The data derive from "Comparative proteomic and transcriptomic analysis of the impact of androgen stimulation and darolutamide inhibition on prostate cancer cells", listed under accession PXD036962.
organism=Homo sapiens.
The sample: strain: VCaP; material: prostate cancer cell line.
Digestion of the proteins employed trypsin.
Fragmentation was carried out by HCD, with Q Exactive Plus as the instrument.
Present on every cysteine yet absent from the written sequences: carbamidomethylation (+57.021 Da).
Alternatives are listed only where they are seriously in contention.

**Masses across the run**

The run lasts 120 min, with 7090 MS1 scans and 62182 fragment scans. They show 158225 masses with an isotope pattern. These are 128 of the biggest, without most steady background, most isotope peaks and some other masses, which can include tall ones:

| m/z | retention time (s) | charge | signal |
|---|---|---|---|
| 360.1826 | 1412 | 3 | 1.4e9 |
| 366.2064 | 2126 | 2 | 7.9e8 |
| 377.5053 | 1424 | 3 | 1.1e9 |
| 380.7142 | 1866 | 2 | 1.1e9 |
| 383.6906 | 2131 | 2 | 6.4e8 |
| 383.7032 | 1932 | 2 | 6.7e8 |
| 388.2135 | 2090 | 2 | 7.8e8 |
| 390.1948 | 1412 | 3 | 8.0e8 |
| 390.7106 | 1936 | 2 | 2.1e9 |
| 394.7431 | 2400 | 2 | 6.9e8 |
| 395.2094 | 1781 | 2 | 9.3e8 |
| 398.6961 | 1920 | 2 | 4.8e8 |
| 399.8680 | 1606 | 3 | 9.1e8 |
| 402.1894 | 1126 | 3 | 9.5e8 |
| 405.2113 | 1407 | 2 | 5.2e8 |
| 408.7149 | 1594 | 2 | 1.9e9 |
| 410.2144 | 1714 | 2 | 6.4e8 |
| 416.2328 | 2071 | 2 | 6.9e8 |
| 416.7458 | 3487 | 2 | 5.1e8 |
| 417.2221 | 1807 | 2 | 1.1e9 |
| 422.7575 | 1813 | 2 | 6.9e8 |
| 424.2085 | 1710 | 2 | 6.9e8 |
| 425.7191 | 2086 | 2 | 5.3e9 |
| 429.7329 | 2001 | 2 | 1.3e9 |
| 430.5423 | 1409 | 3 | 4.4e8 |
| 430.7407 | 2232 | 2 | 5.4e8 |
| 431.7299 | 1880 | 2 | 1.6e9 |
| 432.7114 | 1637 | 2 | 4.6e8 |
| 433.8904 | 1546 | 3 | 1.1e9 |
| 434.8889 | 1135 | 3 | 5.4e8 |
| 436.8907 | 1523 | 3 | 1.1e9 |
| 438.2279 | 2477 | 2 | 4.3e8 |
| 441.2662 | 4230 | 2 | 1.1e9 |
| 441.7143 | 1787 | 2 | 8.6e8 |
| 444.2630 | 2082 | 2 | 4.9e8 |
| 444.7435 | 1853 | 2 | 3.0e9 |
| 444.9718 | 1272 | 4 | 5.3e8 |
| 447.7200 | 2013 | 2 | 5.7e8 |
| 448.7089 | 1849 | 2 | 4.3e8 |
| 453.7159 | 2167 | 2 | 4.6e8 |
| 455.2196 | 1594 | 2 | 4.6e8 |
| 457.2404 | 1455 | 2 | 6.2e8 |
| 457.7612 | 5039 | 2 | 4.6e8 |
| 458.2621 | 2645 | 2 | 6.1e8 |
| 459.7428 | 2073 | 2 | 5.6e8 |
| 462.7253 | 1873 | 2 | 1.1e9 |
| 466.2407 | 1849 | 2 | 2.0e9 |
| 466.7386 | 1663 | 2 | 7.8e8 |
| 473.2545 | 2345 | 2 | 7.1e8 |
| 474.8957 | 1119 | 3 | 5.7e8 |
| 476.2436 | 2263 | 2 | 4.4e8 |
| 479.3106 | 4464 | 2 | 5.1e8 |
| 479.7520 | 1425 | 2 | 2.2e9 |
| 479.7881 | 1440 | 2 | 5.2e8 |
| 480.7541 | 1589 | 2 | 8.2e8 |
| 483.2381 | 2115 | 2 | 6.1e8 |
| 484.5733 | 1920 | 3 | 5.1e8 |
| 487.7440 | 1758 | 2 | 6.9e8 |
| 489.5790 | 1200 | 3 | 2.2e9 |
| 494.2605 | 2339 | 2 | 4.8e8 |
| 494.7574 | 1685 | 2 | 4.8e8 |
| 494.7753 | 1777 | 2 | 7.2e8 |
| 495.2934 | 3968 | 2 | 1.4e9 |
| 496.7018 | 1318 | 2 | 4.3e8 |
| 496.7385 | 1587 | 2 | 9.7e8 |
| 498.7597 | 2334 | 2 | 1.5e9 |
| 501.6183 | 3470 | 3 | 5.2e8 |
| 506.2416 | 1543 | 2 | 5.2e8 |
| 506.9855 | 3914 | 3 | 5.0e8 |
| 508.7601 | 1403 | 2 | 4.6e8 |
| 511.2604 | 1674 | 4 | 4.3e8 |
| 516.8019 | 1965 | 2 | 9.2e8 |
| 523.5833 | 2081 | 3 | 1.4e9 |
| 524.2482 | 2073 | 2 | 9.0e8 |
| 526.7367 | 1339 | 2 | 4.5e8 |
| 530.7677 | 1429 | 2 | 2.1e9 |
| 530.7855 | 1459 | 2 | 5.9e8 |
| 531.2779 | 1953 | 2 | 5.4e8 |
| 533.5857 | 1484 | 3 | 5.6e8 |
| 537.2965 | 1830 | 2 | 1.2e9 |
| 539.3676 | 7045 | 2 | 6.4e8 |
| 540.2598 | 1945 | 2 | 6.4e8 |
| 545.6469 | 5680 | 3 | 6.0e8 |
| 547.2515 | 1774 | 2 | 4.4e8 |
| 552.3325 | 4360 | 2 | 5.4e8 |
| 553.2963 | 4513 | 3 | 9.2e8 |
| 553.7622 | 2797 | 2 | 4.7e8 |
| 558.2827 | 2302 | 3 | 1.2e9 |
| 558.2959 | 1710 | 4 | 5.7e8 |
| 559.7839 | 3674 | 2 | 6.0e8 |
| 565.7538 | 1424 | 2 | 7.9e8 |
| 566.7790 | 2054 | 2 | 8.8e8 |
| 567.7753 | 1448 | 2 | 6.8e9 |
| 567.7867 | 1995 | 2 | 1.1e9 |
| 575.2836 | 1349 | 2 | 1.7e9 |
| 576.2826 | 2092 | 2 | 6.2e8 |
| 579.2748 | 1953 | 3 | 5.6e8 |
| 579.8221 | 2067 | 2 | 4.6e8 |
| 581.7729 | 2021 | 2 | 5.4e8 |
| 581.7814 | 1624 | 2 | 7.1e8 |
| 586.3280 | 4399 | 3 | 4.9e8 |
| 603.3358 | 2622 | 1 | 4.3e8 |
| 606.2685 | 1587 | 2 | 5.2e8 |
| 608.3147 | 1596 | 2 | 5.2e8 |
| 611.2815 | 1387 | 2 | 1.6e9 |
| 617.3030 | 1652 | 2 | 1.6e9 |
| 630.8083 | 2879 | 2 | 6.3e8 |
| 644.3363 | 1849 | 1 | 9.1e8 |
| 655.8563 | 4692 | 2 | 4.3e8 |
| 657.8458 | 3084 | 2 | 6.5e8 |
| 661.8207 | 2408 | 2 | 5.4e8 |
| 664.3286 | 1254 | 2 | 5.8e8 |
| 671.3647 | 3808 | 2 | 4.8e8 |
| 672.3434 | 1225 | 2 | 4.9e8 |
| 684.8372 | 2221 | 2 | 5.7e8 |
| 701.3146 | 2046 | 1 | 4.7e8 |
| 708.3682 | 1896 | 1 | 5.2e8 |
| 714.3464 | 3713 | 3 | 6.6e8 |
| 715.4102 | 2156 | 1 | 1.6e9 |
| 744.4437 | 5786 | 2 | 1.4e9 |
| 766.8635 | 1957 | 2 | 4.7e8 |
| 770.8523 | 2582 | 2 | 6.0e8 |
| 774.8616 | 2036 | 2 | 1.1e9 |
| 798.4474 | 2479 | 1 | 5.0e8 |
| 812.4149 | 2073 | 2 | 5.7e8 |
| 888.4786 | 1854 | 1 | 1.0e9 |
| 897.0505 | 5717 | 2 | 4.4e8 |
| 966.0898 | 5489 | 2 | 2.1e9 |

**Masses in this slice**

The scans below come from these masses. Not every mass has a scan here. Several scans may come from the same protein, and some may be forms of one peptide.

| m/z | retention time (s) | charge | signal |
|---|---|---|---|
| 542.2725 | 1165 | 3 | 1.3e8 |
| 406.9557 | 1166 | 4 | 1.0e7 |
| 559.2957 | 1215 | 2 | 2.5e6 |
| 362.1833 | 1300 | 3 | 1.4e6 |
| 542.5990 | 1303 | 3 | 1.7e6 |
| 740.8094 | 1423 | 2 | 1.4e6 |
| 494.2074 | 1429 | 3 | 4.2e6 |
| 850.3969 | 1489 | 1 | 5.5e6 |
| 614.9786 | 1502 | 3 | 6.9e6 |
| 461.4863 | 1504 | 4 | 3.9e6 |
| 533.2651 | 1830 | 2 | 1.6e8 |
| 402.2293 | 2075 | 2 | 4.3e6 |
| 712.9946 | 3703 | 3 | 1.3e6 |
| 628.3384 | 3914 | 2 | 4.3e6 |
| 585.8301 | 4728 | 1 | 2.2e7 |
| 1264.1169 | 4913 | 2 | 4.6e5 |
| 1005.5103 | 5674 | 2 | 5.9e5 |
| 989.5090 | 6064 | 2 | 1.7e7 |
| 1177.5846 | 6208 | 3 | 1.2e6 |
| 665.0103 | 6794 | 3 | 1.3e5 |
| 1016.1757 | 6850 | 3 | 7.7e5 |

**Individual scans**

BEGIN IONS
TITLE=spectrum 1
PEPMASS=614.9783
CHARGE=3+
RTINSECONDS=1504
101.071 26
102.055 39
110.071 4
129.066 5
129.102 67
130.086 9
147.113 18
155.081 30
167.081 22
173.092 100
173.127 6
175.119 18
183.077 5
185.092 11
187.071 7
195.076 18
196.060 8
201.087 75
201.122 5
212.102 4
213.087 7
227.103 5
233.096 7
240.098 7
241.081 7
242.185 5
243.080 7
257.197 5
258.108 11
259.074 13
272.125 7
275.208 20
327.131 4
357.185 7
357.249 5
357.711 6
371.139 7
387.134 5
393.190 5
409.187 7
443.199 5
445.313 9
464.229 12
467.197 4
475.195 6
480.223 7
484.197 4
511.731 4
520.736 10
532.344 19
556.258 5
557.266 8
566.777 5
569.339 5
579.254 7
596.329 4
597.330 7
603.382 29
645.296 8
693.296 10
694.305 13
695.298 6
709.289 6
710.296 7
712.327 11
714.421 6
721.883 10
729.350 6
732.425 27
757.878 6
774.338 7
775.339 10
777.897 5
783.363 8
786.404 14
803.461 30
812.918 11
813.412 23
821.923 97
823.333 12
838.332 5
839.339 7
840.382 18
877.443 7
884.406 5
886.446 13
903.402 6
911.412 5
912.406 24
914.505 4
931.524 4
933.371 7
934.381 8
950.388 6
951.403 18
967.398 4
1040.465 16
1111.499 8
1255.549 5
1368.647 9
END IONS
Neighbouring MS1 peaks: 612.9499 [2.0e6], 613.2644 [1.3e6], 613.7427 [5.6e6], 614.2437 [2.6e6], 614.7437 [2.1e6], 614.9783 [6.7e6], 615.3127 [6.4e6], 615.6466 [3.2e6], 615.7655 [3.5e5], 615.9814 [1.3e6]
Possible sequences:
1. AEAERPEEQAEASGLKK (0.99)
From: A-kinase anchor protein 12 (AKAP12, Q02952)
Assigned peaks: 101.07 [imm. Q], 102.06 [imm. E], 129.10 [y1-H2O], 130.09 [y1-NH3], 147.11 [y1], 173.09 [a2], 183.08 [b2-H2O], 201.09 [b2], 227.10 [internal-PE], 240.10 [internal-EQ-H2O], 242.19 [internal-LK], 257.20 [y2-H2O], 258.11 [internal-EQ], 272.13 [b3], 275.21 [y2], 357.19 [internal-AER], 357.71 [y7-H2O^2], 445.31 [y4], 511.73 [b9-H2O^2], 520.74 [b9^2], 532.34 [y5], 556.26 [b10^2], 557.27 [b5], 603.38 [y6], 721.88 [y13^2], 732.43 [y7], 777.90 [y14-NH3^2], 783.36 [b7], 786.40 [y14^2], 803.46 [y8], 812.92 [y15-H2O^2], 813.41 [y15-NH3^2], 821.92 [y15^2], 877.44 [y16-H2O^2], 884.41 [a8], 886.45 [y16^2], 912.41 [b8], 931.52 [y9], 1040.47 [b9], 1111.50 [b10]
Probably mixed in: EMQENDASM(+15.99)R, 2+, precursor 613.74. Ions: 175.12 [y1], 409.19 [y3], 480.22 [y4], 709.29 [y6], 838.33 [y7]

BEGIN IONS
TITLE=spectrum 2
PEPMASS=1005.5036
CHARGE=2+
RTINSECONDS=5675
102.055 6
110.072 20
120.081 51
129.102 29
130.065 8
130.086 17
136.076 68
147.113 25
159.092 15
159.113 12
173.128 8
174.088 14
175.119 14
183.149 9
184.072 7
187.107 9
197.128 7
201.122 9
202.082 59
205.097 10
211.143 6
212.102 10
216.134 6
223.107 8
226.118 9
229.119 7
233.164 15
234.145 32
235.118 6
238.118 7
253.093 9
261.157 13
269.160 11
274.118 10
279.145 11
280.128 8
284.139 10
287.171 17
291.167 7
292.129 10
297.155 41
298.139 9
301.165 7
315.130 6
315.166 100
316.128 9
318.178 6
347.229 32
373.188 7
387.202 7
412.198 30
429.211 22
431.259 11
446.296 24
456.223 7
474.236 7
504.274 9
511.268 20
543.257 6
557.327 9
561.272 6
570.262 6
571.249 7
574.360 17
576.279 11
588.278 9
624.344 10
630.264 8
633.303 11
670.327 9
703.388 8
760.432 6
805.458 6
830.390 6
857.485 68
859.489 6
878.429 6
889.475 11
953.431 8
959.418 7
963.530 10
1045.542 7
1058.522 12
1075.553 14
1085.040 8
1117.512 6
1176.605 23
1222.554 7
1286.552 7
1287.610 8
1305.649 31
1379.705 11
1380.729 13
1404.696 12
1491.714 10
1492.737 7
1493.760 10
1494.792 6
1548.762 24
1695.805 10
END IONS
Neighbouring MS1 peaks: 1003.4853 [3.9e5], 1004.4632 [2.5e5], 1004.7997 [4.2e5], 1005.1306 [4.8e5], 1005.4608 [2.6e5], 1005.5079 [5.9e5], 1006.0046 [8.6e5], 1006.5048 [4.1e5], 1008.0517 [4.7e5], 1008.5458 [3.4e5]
Possible sequences:
1. NSLFGSVETW(+31.99)PWQVLSK (0.90)
From: Heme-binding protein 1 (HEBP1, Q9NRV9)
Assigned peaks: 102.06 [imm. E], 120.08 [imm. F], 129.10 [y1-H2O], 130.09 [y1-NH3], 147.11 [y1], 159.09 [imm. W], 159.11 [internal-SV-CO], 173.13 [internal-SL-CO], 174.09 [a2], 184.07 [b2-H2O], 187.11 [internal-SV], 201.12 [internal-SL], 202.08 [b2], 205.10 [internal-FG], 216.13 [y2-H2O], 229.12 [internal-VE], 233.16 [internal-LF-CO], 234.15 [y2], 261.16 [internal-LF], 274.12 [internal-FGS-H2O], 284.14 [internal-PW], 287.17 [a3], 292.13 [internal-FGS], 297.16 [b3-H2O], 298.14 [b3-NH3], 315.17 [b3], 316.13 [internal-W(+31.99)P], 318.18 [internal-LFG], 347.23 [y3], 412.20 [internal-PWQ], 446.30 [y4], 511.27 [internal-PWQV], 557.33 [y5-NH3], 574.36 [y5], 588.28 [b6-H2O], 630.26 [internal-W(+31.99)PWQ], 760.43 [y6], 857.49 [y7], 1058.52 [y8-NH3], 1075.55 [y8], 1176.61 [y9], 1305.65 [y10], 1404.70 [y11], 1548.76 [y13]

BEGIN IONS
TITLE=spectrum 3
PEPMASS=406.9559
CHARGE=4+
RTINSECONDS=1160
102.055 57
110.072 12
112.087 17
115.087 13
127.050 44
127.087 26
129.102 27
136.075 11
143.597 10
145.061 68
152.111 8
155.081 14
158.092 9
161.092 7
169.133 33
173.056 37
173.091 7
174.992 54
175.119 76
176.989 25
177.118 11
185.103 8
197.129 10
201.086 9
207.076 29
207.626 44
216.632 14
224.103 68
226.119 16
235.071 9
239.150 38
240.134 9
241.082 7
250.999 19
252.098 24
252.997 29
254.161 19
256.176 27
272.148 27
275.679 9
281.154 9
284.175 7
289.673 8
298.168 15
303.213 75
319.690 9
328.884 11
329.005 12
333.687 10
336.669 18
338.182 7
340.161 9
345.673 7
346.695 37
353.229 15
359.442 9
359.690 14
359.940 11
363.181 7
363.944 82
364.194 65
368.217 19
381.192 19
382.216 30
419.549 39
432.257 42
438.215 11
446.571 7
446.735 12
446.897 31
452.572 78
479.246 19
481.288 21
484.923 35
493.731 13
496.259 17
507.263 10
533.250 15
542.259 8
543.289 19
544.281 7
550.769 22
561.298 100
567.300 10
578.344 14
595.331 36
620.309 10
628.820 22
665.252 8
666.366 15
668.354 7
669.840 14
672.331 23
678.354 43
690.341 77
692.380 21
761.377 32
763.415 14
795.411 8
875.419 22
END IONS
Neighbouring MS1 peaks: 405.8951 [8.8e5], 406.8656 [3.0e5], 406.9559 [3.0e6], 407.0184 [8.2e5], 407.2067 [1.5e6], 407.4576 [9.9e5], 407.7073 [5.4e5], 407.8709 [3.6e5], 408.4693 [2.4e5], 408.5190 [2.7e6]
Possible sequences:
1. DGPVRPQNAEEEKR (0.99)
From: Zinc transporter SLC39A7 (SLC39A7, Q92504)
Assigned peaks: 102.06 [imm. E], 112.09 [imm. R-NH3], 127.09 [internal-GP-CO], 143.60 [y2-NH3^2], 145.06 [a2], 152.11 [y2^2], 155.08 [internal-GP], 158.09 [y1-NH3], 169.13 [internal-PV-CO], 173.06 [b2], 173.09 [internal-AE-CO], 175.12 [y1], 197.13 [internal-PV], 201.09 [internal-AE], 207.63 [y3-H2O^2], 216.63 [y3^2], 226.12 [internal-PQ], 252.10 [b3-H2O], 254.16 [internal-RP], 256.18 [internal-VR], 272.15 [y4-H2O^2], 281.15 [y4^2], 303.21 [y2], 336.67 [y5-H2O^2], 340.16 [internal-PQN], 345.67 [y5^2], 353.23 [internal-PVR], 363.94 [y12^4], 364.19 [y12^4+i], 381.19 [y6^2], 419.55 [y10^3], 432.26 [y3], 438.22 [y7^2], 452.57 [y11^3], 481.29 [internal-VRPQ], 484.92 [y12^3], 493.73 [y8-NH3^2], 496.26 [internal-RPQN], 507.26 [b5-H2O], 542.26 [y9-NH3^2], 543.29 [y4-H2O], 550.77 [y9^2], 561.30 [y4], 578.34 [internal-PVRPQ], 620.31 [y10-NH3^2], 628.82 [y10^2], 669.84 [y11-NH3^2], 672.33 [y5-H2O], 678.35 [y11^2], 690.34 [y5], 692.38 [internal-PVRPQN], 761.38 [y6], 875.42 [y7]

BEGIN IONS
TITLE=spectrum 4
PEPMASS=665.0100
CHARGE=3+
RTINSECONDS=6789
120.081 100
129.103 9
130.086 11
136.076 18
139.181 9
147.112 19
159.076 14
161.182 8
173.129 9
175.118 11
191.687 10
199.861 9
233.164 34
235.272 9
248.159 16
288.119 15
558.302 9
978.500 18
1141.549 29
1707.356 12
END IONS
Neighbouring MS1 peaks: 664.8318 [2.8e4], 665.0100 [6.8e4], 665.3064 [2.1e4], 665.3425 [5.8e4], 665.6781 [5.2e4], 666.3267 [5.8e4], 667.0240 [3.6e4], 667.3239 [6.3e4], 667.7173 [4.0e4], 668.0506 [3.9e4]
Possible sequences: no confident match

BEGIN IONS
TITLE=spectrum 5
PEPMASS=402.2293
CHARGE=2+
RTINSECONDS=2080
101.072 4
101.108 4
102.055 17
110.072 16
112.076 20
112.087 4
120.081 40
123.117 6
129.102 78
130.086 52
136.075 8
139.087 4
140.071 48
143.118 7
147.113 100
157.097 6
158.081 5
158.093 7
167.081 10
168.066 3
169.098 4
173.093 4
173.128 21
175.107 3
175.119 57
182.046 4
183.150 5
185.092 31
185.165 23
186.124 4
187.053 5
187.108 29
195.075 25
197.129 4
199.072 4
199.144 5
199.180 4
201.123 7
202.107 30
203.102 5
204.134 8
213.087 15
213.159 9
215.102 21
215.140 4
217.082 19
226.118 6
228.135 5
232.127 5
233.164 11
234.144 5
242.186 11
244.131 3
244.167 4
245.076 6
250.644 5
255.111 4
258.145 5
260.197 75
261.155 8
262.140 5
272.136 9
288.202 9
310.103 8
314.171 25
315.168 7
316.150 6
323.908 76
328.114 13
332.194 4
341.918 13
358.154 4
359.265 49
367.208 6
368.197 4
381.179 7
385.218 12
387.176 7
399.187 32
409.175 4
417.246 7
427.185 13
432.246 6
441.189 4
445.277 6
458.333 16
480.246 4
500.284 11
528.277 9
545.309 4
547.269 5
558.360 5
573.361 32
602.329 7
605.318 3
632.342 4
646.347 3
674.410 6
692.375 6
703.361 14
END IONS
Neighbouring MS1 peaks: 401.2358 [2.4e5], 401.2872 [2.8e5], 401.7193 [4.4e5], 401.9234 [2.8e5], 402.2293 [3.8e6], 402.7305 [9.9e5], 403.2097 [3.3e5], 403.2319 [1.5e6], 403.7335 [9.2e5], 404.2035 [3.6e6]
Possible sequences:
1. ETDVVLK (0.99)
From: A-kinase anchor protein 12 (AKAP12, Q02952)
Assigned peaks: 101.11 [imm. K], 102.06 [a1], 129.10 [y1-H2O], 130.09 [y1-NH3], 147.11 [y1], 203.10 [a2], 213.09 [b2-H2O], 242.19 [y2-H2O], 260.20 [y2], 314.17 [internal-DVV], 316.15 [internal-TDV], 328.11 [b3-H2O], 359.27 [y3], 427.19 [b4-H2O], 458.33 [y4], 573.36 [y5], 674.41 [y6]

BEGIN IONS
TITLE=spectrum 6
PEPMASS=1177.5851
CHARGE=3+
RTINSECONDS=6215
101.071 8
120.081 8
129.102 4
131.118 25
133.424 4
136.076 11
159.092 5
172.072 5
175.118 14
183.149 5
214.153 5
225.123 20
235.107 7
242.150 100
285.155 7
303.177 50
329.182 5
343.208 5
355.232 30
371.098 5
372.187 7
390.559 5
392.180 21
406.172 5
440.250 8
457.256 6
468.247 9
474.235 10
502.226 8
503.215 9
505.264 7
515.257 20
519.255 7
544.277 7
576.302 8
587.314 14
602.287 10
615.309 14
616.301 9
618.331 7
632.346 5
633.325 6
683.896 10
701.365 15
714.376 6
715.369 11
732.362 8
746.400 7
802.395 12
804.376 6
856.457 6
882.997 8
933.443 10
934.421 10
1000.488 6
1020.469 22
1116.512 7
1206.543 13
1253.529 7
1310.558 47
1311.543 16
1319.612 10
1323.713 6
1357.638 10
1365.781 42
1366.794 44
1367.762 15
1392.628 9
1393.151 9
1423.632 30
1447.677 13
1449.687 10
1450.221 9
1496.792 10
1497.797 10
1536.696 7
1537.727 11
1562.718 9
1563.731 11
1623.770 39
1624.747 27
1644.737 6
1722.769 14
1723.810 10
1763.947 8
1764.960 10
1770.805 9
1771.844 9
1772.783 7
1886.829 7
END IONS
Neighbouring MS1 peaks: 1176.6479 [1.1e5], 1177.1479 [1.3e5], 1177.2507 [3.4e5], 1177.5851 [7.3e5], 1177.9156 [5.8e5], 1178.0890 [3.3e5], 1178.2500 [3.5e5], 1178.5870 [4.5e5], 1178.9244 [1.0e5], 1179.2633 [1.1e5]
Possible sequences:
1. LQLYDLASGN(+0.98)LLETIDAHDGALWSMSLSPDQR (0.65)
2. LQLYDLASGNLLETIDAHDGALWSMSLSPDQR picked at isotope +1 (0.05)
From: WD repeat-containing protein 3 (WDR3, Q9UNX4), if the peptide is right
Assigned peaks for the leading candidate: 101.07 [imm. Q], 136.08 [imm. Y], 159.09 [imm. W], 175.12 [y1], 214.15 [a2], 225.12 [b2-NH3], 242.15 [b2], 303.18 [y2], 329.18 [internal-LASG], 355.23 [b3], 392.18 [internal-LYD], 502.23 [y9-NH3^2], 505.26 [internal-LYDL], 515.26 [y4], 602.29 [y5], 615.31 [b5-H2O], 616.30 [b5-NH3], 633.33 [b5], 715.37 [y6], 746.40 [b6], 802.40 [y7], 933.44 [y8], 934.42 [y17-H2O^2], 1020.47 [y9], 1206.54 [y10], 1319.61 [y11], 1357.64 [y25^2], 1393.15 [y26^2], 1447.68 [y13], 1449.69 [y27^2], 1562.72 [y14], 1563.73 [y14+i], 1770.81 [y16]

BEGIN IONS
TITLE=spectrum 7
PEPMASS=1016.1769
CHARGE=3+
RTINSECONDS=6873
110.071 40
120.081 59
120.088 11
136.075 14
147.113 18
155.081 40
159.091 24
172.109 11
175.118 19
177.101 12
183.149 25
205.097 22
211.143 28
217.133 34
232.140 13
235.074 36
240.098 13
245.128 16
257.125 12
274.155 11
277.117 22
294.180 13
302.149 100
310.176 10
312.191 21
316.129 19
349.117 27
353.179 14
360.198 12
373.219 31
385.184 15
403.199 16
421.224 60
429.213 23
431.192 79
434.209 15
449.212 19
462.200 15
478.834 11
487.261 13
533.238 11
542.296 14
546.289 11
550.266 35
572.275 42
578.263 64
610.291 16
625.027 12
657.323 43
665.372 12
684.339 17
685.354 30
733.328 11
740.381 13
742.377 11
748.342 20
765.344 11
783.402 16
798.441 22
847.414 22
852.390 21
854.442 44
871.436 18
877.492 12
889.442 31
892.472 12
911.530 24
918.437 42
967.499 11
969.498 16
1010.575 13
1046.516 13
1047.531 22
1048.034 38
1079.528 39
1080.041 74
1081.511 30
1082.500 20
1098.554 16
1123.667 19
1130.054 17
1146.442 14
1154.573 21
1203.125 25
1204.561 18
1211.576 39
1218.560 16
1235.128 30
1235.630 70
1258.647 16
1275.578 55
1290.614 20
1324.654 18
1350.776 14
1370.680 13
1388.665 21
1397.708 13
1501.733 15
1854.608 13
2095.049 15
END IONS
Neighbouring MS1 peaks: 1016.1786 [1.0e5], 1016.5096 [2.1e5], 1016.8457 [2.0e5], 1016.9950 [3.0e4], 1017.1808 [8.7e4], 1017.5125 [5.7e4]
Possible sequences:
1. FPGFEPLTPW(+31.99)ILDLLGHYAVM(+15.99)NNPTR (0.85)
From: Interleukin enhancer-binding factor 2 (ILF2, Q12905)
Assigned peaks: 110.07 [imm. H], 120.08 [imm. F], 136.08 [imm. Y], 159.09 [imm. W], 175.12 [y1], 217.13 [a2], 245.13 [b2], 274.16 [a3], 294.18 [internal-PLT-H2O], 302.15 [b3], 312.19 [internal-PLT], 373.22 [y3], 421.22 [a4], 429.21 [internal-PW(+31.99)I], 431.19 [internal-PGFE], 449.21 [b4], 487.26 [y4], 542.30 [internal-PW(+31.99)IL], 550.27 [a5], 578.26 [b5], 657.32 [internal-PW(+31.99)ILD], 684.34 [y6-CH4SO], 742.38 [y13-H2O^2], 748.34 [y6], 783.40 [y7-CH4SO], 847.41 [y7], 854.44 [y8-CH4SO], 871.44 [b8-H2O], 889.44 [b8], 918.44 [y8], 1047.53 [y18-CH4SO^2], 1048.03 [y18-CH4SO^2+i], 1079.53 [y18^2], 1081.51 [y9], 1130.05 [y19^2], 1203.13 [y21-CH4SO^2], 1204.56 [b10], 1218.56 [y10], 1235.13 [y21^2], 1235.63 [y21^2+i], 1275.58 [y11], 1370.68 [y12-H2O], 1388.67 [y12], 1501.73 [y13]

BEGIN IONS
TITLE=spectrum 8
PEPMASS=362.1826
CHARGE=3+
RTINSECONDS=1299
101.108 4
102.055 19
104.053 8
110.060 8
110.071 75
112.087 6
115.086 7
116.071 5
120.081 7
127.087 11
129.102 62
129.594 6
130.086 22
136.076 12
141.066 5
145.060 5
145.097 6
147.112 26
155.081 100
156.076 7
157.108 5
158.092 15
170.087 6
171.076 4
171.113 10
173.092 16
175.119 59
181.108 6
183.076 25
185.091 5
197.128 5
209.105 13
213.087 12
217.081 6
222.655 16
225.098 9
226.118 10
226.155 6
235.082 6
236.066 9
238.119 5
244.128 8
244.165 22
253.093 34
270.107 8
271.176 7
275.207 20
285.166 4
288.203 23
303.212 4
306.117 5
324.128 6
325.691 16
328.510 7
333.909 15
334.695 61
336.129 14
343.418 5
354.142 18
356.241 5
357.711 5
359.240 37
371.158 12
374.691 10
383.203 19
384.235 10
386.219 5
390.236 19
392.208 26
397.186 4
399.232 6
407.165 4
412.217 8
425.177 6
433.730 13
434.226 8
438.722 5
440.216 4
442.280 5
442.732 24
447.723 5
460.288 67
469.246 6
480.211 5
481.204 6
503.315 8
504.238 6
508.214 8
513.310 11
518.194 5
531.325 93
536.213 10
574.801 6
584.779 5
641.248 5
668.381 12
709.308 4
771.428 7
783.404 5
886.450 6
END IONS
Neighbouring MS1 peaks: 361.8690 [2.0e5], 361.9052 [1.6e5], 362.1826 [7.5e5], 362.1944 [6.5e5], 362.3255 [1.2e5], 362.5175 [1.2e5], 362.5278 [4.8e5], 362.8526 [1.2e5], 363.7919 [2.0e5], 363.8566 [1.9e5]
Possible sequences:
1. EATDHATALR (0.90)
From: Kazrin (KAZN, Q674X7)
Assigned peaks: 102.06 [a1], 110.07 [imm. H], 112.09 [imm. R-NH3], 157.11 [y1-H2O], 158.09 [y1-NH3], 173.09 [a2], 175.12 [y1], 181.11 [internal-HA-CO], 183.08 [b2-H2O], 209.11 [internal-HA], 217.08 [internal-TD], 225.10 [internal-DH-CO], 226.12 [internal-ATA-H2O], 244.13 [internal-ATA], 253.09 [internal-DH], 271.18 [y2-NH3], 288.20 [y2], 324.13 [internal-DHA], 325.69 [y6-H2O^2], 334.70 [y6^2], 336.13 [internal-TDH-H2O], 354.14 [internal-TDH], 359.24 [y3], 383.20 [y7-H2O^2], 392.21 [y7^2], 425.18 [internal-ATDH], 433.73 [y8-H2O^2], 442.28 [y4-H2O], 442.73 [y8^2], 460.29 [y4], 469.25 [y9-H2O^2], 513.31 [y5-H2O], 531.33 [y5], 536.21 [b5-H2O], 668.38 [y6], 783.40 [y7]

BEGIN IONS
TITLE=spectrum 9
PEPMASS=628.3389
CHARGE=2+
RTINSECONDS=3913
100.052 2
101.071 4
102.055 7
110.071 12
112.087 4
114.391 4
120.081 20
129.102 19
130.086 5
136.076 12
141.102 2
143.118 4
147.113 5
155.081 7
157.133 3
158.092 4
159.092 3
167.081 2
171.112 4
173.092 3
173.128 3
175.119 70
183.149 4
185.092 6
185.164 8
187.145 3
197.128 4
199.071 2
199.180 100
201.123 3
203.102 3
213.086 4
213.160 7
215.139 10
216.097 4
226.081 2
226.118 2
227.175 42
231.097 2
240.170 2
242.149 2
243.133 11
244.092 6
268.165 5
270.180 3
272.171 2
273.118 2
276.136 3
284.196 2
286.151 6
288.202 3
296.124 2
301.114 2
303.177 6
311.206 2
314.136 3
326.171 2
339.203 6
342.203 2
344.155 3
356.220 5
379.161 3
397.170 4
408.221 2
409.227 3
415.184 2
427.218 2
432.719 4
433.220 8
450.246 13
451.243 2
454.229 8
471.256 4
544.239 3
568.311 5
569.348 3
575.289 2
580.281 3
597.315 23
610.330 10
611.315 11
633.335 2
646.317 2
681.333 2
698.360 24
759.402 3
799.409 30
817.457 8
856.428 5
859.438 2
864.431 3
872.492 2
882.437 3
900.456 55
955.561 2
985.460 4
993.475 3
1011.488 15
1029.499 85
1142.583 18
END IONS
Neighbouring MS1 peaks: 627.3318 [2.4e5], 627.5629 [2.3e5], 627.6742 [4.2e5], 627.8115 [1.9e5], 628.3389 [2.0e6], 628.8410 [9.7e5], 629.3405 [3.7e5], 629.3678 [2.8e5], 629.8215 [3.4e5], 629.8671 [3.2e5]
Possible sequences:
1. ILETTTFFQR (0.99)
From: UDP-glucose:glycoprotein glucosyltransferase 1 (UGGT1, Q9NYU2)
Assigned peaks: 101.07 [imm. Q], 102.06 [imm. E], 112.09 [imm. R-NH3], 120.08 [imm. F], 158.09 [y1-NH3], 175.12 [y1], 185.09 [internal-TT-H2O], 199.18 [a2], 203.10 [internal-TT], 213.09 [internal-ET-H2O], 215.14 [internal-LE-CO], 227.18 [b2], 231.10 [internal-ET], 243.13 [internal-LE], 276.14 [internal-FQ], 286.15 [y2-NH3], 303.18 [y2], 356.22 [b3], 433.22 [y3-NH3], 450.25 [y3], 597.32 [y4], 681.33 [y5-NH3], 698.36 [y5], 799.41 [y6], 900.46 [y7], 1011.49 [y8-H2O], 1029.50 [y8], 1142.58 [y9]

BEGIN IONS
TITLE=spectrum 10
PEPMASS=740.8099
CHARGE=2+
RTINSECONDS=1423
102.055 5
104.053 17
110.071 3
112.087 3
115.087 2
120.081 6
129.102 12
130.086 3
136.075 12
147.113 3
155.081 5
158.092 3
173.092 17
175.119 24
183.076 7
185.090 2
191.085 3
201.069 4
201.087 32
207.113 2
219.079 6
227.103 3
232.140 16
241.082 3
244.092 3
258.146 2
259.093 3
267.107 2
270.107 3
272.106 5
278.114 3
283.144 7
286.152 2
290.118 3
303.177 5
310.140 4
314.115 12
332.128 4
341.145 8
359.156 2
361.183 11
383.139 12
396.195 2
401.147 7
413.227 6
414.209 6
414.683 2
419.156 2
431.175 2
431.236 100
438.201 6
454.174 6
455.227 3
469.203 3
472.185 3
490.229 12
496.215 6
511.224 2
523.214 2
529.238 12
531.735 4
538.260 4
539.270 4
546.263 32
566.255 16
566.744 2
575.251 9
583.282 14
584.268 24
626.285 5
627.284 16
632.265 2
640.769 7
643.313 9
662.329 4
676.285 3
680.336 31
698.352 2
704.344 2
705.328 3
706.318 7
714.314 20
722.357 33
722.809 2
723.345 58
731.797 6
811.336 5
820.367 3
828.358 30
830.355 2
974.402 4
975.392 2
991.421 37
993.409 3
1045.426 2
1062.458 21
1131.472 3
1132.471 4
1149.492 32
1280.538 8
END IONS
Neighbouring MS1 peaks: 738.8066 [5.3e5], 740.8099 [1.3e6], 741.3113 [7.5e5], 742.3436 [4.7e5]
Possible sequences:
1. EAMSAYNSHEEGR (0.99)
From: Glycogen debranching enzyme (AGL, P35573)
Assigned peaks: 102.06 [a1], 104.05 [imm. M], 110.07 [imm. H], 112.09 [imm. R-NH3], 136.08 [imm. Y], 158.09 [y1-NH3], 173.09 [a2], 175.12 [y1], 183.08 [b2-H2O], 191.09 [internal-MS-CO], 201.07 [internal-MS-H2O], 201.09 [b2], 219.08 [internal-MS], 232.14 [y2], 241.08 [internal-EE-H2O], 259.09 [internal-EE], 267.11 [internal-HE], 272.11 [internal-AMS-H2O], 278.11 [internal-YN], 290.12 [internal-AMS], 314.12 [b3-H2O], 332.13 [b3], 361.18 [y3], 401.15 [b4-H2O], 414.68 [y7^2], 419.16 [b4], 472.19 [b5-H2O], 490.23 [y4], 496.22 [y8^2], 523.21 [y9-NH3^2], 531.74 [y9^2], 575.25 [y10^2], 627.28 [y5], 640.77 [y11^2], 676.29 [y12^2], 714.31 [y6], 731.80 [p-H2O^2], 811.34 [y7-NH3], 828.36 [y7], 974.40 [y8-NH3], 991.42 [y8], 1045.43 [y9-NH3], 1062.46 [y9], 1131.47 [y10-H2O], 1132.47 [y10-NH3], 1149.49 [y10], 1280.54 [y11]

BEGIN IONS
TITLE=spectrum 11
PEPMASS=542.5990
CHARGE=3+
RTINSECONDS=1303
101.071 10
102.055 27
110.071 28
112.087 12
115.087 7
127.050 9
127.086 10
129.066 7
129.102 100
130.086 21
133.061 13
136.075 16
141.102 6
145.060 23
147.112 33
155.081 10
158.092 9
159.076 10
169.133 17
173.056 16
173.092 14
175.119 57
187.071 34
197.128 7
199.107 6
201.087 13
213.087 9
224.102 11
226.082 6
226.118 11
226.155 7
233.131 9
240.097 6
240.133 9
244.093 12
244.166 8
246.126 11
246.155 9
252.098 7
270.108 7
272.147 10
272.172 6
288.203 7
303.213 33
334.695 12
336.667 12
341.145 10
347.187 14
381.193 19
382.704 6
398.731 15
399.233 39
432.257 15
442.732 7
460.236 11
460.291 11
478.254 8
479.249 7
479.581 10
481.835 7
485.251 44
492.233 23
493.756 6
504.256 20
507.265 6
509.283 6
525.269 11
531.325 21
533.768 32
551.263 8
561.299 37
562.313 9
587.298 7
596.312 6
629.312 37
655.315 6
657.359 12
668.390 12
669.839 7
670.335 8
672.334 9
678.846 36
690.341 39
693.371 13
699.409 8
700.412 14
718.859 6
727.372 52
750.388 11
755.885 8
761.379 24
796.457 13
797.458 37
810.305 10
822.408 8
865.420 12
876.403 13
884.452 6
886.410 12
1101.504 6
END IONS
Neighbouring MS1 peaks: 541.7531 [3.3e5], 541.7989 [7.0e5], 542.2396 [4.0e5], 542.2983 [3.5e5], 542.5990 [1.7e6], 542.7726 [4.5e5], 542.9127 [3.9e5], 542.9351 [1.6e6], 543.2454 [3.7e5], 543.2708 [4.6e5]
Relative to scan 3, this peptide measures about 0.98 Da heavier. Shared peaks include scan 3's b2, y1, y2, y3, y4, y5, y6 and y6^2. Shifted by that mass, divided by the ion's charge: scan 3's y7 to 876.40, y9^2 to 551.26, y10^2 to 629.31, y11^2 to 678.85, y12^3 to 485.25.
Possible sequences:
1. DGPVRPQN(+0.98)AEEEKR (0.99)
From: Zinc transporter SLC39A7 (SLC39A7, Q92504)
Assigned peaks: 101.07 [imm. Q], 102.06 [imm. E], 112.09 [imm. R-NH3], 145.06 [a2], 158.09 [y1-NH3], 173.06 [b2], 175.12 [y1], 252.10 [b3-H2O], 270.11 [b3], 272.15 [y4-H2O^2], 303.21 [y2], 336.67 [y5-H2O^2], 341.15 [internal-PQN(+0.98)], 381.19 [y6^2], 432.26 [y3], 485.25 [y12^3], 504.26 [y13^3], 507.27 [b5-H2O], 551.26 [y9^2], 561.30 [y4], 629.31 [y10^2], 669.84 [y11-H2O^2], 670.34 [y11-NH3^2], 672.33 [y5-H2O], 678.85 [y11^2], 690.34 [y5], 693.37 [internal-PVRPQN(+0.98)], 718.86 [y12-NH3^2], 727.37 [y12^2], 750.39 [b7], 755.89 [y13^2], 761.38 [y6], 865.42 [b8], 876.40 [y7]

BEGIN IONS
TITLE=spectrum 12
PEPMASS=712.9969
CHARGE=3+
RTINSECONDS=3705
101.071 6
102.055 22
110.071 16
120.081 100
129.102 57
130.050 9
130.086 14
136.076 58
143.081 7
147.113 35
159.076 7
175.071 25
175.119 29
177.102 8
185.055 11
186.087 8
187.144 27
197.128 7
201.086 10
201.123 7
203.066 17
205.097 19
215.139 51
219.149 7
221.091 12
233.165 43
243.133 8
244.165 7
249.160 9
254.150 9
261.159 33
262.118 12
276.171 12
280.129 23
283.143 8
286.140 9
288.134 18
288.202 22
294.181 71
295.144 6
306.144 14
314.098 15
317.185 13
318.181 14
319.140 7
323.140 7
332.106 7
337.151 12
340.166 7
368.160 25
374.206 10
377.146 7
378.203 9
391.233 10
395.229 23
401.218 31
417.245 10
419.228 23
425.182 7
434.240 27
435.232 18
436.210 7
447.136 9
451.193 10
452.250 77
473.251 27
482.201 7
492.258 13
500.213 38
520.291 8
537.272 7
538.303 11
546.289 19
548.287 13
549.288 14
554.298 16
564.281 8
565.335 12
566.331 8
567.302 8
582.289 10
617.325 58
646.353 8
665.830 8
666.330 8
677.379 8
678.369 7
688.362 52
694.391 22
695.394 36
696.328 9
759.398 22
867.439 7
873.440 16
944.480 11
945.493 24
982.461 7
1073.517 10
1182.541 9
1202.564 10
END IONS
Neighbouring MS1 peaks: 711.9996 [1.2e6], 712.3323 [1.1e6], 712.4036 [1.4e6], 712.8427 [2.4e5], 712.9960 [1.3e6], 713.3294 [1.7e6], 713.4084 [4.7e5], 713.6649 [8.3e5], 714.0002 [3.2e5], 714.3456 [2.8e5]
Possible sequences:
1. DSEDFNVKEEANAAAEEIR (0.99)
From: tRNA pseudouridine(38/39) synthase (PUS3, Q9BZE2)
Assigned peaks: 102.06 [imm. E], 120.08 [imm. F], 175.07 [a2], 175.12 [y1], 185.06 [b2-H2O], 203.07 [b2], 288.20 [y2], 314.10 [b3-H2O], 332.11 [b3], 377.15 [internal-DFN], 417.25 [y3], 447.14 [b4], 546.29 [y4], 617.33 [y5], 665.83 [y12^2], 666.33 [y12^2+i], 688.36 [y6], 759.40 [y7], 873.44 [y8], 944.48 [y9], 1073.52 [y10], 1202.56 [y11]

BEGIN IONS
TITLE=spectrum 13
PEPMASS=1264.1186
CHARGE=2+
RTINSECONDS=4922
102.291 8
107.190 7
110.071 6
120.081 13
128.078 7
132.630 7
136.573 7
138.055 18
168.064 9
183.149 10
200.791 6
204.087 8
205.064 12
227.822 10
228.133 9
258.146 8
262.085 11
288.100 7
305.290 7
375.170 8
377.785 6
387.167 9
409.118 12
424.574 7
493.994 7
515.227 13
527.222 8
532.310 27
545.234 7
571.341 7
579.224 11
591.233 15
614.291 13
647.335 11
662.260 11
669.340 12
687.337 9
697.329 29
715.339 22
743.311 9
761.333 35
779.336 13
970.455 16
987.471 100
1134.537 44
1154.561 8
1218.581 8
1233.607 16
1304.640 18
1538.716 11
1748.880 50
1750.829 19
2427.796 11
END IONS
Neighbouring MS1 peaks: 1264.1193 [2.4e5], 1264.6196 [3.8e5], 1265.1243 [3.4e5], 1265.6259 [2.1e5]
Possible sequences:
1. GIGM(+15.99)GM(+15.99)TVPISFAVFPNEDGSLQK (0.90)
From: Heme-binding protein 1 (HEBP1, Q9NRV9)
Assigned peaks: 120.08 [imm. F], 205.06 [internal-GM(+15.99)], 228.13 [b3], 258.15 [y2-NH3], 262.09 [internal-GM(+15.99)G], 375.17 [b4], 409.12 [internal-GM(+15.99)GM(+15.99)], 515.23 [b6-CH4SO], 532.31 [y5], 579.22 [b6], 647.34 [y6], 662.26 [b7-H2O], 715.34 [b8-CH4SO], 761.33 [b8-H2O], 779.34 [b8], 970.46 [y9-NH3], 987.47 [y9], 1134.54 [y10], 1233.61 [y11], 1304.64 [y12], 1748.88 [y16]

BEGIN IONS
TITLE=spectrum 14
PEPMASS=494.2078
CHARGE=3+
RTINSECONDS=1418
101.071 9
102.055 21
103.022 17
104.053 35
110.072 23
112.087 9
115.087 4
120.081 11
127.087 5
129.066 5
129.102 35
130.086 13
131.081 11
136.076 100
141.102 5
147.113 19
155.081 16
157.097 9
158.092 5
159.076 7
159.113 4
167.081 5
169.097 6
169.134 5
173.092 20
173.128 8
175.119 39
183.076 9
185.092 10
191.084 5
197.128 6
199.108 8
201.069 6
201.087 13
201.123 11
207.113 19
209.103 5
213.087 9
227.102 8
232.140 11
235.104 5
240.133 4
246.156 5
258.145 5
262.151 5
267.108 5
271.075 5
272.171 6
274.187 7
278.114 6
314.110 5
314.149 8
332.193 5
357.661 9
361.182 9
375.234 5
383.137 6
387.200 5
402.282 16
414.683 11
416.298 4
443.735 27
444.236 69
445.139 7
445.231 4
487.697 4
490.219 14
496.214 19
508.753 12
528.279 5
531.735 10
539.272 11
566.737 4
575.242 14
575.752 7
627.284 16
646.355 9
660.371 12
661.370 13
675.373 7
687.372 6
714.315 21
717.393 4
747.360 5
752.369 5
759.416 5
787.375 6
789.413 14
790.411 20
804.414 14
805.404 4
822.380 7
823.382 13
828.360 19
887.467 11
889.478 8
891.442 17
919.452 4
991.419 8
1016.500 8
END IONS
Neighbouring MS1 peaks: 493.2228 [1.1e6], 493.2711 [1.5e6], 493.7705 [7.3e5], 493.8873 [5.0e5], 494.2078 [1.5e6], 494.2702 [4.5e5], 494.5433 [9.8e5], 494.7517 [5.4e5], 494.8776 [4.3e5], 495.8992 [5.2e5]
Same neutral mass as scan 10, in a different charge state and at about the same time. Recurring here: scan 10's y5, y6, y7, y7^2, y8, y8^2, y9^2 and y10^2.
Possible sequences:
1. EAMSAYNSHEEGR (0.99)
From: Glycogen debranching enzyme (AGL, P35573)
Assigned peaks: 102.06 [a1], 104.05 [imm. M], 110.07 [imm. H], 112.09 [imm. R-NH3], 136.08 [imm. Y], 158.09 [y1-NH3], 173.09 [a2], 175.12 [y1], 183.08 [b2-H2O], 201.09 [b2], 232.14 [y2], 314.15 [y5^2], 357.66 [y6^2], 361.18 [y3], 414.68 [y7^2], 487.70 [y8-NH3^2], 490.22 [y4], 496.21 [y8^2], 531.74 [y9^2], 566.74 [y10-NH3^2], 575.24 [y10^2], 627.28 [y5], 714.32 [y6], 828.36 [y7], 991.42 [y8]

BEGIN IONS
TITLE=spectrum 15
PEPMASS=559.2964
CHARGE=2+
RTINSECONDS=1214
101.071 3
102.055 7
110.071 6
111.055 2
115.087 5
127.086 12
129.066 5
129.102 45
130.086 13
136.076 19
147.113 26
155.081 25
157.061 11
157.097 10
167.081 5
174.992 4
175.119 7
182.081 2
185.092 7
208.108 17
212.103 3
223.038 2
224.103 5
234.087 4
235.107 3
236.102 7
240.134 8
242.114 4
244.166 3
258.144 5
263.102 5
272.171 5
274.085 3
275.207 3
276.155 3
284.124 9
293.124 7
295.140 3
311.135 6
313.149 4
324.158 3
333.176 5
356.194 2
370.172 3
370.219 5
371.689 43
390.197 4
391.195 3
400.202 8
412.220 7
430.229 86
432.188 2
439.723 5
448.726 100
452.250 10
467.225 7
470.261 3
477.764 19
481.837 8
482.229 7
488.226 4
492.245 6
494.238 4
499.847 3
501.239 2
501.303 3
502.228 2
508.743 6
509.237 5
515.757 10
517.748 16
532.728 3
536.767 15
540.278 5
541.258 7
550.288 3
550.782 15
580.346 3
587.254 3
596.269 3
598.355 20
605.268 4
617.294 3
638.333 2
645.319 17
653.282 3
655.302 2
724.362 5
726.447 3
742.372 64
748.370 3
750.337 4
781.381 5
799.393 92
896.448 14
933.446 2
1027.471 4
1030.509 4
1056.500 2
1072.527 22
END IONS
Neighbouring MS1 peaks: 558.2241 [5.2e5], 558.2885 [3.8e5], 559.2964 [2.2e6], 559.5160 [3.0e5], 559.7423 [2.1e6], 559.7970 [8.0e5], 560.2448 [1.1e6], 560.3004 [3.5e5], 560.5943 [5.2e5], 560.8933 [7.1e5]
Possible sequences:
1. (+27.99)-AYEKPPEKK (0.35)
From: Interleukin enhancer-binding factor 2 (ILF2, Q12905), if the peptide is right
Assigned peaks: 102.06 [imm. E], 129.10 [y1-H2O], 130.09 [y1-NH3], 136.08 [imm. Y], 147.11 [y1], 235.11 [a2], 263.10 [b2], 275.21 [y2], 501.30 [y4], 502.23 [b4-H2O], 550.29 [p-H2O^2], 550.78 [p-NH3^2], 580.35 [y5-H2O], 598.36 [y5], 617.29 [b5], 726.45 [y6]

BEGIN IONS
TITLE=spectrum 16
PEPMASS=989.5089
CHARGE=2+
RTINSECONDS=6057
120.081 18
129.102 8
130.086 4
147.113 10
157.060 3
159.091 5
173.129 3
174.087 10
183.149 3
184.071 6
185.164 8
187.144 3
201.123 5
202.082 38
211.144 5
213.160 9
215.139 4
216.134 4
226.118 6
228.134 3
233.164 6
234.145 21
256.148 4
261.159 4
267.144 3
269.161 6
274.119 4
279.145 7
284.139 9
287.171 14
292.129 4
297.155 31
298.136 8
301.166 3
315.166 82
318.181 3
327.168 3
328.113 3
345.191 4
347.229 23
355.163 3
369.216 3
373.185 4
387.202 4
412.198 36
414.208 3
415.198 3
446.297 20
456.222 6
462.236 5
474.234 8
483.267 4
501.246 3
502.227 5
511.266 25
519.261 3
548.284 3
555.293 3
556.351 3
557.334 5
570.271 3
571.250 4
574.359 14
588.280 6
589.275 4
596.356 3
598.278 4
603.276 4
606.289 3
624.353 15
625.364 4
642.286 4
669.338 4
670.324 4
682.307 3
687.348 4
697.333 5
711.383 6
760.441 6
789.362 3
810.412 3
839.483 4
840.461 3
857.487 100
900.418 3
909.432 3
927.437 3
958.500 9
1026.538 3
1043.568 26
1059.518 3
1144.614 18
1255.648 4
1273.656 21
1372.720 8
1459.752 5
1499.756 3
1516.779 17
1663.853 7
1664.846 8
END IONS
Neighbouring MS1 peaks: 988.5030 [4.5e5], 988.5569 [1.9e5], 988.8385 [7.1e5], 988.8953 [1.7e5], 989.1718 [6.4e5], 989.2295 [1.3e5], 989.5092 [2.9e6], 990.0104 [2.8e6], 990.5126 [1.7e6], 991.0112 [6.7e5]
Against scan 2, the neutral mass is about 31.99 Da lighter. The peaks in common include that scan's b3, y1, y2, y3, y4, y5, y6 and y7. Shifted by that mass: that scan's y8 to 1043.57, y9 to 1144.61, y10 to 1273.66, y11 to 1372.72, y13 to 1516.78.
Possible sequences:
1. NSLFGSVETWPWQVLSK (0.99)
From: Heme-binding protein 1 (HEBP1, Q9NRV9)
Assigned peaks: 120.08 [imm. F], 129.10 [y1-H2O], 130.09 [y1-NH3], 147.11 [y1], 159.09 [imm. W], 173.13 [internal-SL-CO], 174.09 [a2], 184.07 [b2-H2O], 185.16 [internal-VL-CO], 201.12 [internal-SL], 202.08 [b2], 213.16 [internal-VL], 216.13 [y2-H2O], 228.13 [internal-QV], 233.16 [internal-LF-CO], 234.15 [y2], 261.16 [internal-LF], 274.12 [internal-FGS-H2O], 284.14 [internal-WP], 287.17 [a3], 292.13 [internal-FGS], 297.16 [b3-H2O], 298.14 [b3-NH3], 315.17 [b3], 318.18 [internal-LFG], 347.23 [y3], 412.20 [internal-PWQ], 446.30 [y4], 462.24 [b4], 501.25 [b5-H2O], 502.23 [b5-NH3], 511.27 [internal-PWQV], 519.26 [b5], 556.35 [y5-H2O], 557.33 [y5-NH3], 574.36 [y5], 588.28 [b6-H2O], 598.28 [internal-WPWQ], 606.29 [b6], 624.35 [internal-PWQVL], 687.35 [b7-H2O], 711.38 [internal-PWQVLS], 760.44 [y6], 839.48 [y7-H2O], 840.46 [y7-NH3], 857.49 [y7], 1026.54 [y8-NH3], 1043.57 [y8], 1144.61 [y9], 1255.65 [y10-H2O], 1273.66 [y10], 1372.72 [y11], 1459.75 [y12], 1499.76 [y13-NH3], 1516.78 [y13], 1663.85 [y14], 1664.85 [y14+i]

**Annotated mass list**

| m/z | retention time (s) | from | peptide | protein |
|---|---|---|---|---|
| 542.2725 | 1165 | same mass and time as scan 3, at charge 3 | DGPVRPQNAEEEKR | SLC39A7 |
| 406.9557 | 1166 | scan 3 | DGPVRPQNAEEEKR | SLC39A7 |
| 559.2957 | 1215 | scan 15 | (+27.99)-AYEKPPEKK (only a guess) | ILF2, if the peptide is right |
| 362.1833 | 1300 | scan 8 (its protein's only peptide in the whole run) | EATDHATALR | KAZN (rests on one peptide) |
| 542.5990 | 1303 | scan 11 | DGPVRPQN(+0.98)AEEEKR | SLC39A7 |
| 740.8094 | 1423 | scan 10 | EAMSAYNSHEEGR | AGL |
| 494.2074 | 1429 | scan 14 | EAMSAYNSHEEGR | AGL |
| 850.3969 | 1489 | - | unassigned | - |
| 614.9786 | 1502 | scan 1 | AEAERPEEQAEASGLKK | AKAP12 |
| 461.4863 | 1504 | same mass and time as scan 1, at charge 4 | AEAERPEEQAEASGLKK | AKAP12 |
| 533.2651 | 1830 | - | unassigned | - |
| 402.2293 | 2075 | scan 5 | ETDVVLK | AKAP12 |
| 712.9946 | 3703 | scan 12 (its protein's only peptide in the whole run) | DSEDFNVKEEANAAAEEIR | PUS3 (rests on one peptide) |
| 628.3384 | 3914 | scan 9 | ILETTTFFQR | UGGT1 |
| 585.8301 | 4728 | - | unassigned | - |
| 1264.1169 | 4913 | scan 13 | GIGM(+15.99)GM(+15.99)TVPISFAVFPNEDGSLQK | HEBP1 |
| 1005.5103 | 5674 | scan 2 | NSLFGSVETW(+31.99)PWQVLSK | HEBP1 |
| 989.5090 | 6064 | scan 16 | NSLFGSVETWPWQVLSK | HEBP1 |
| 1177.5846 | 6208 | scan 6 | LQLYDLASGN(+0.98)LLETIDAHDGALWSMSLSPDQR (uncertain) | WDR3, if the peptide is right |
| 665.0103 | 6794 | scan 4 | unassigned | - |
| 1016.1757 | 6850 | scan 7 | FPGFEPLTPW(+31.99)ILDLLGHYAVM(+15.99)NNPTR | ILF2 |

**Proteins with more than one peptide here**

- Scans 1 and 5: 2 peptides of A-kinase anchor protein 12 (AKAP12, Q02952). These scans cover residues 1072-1095 of its 1782 residues.
- Scans 2, 13 and 16: 2 peptides of Heme-binding protein 1 (HEBP1, Q9NRV9). These scans cover residues 7-23 and 73-96 of its 189 residues.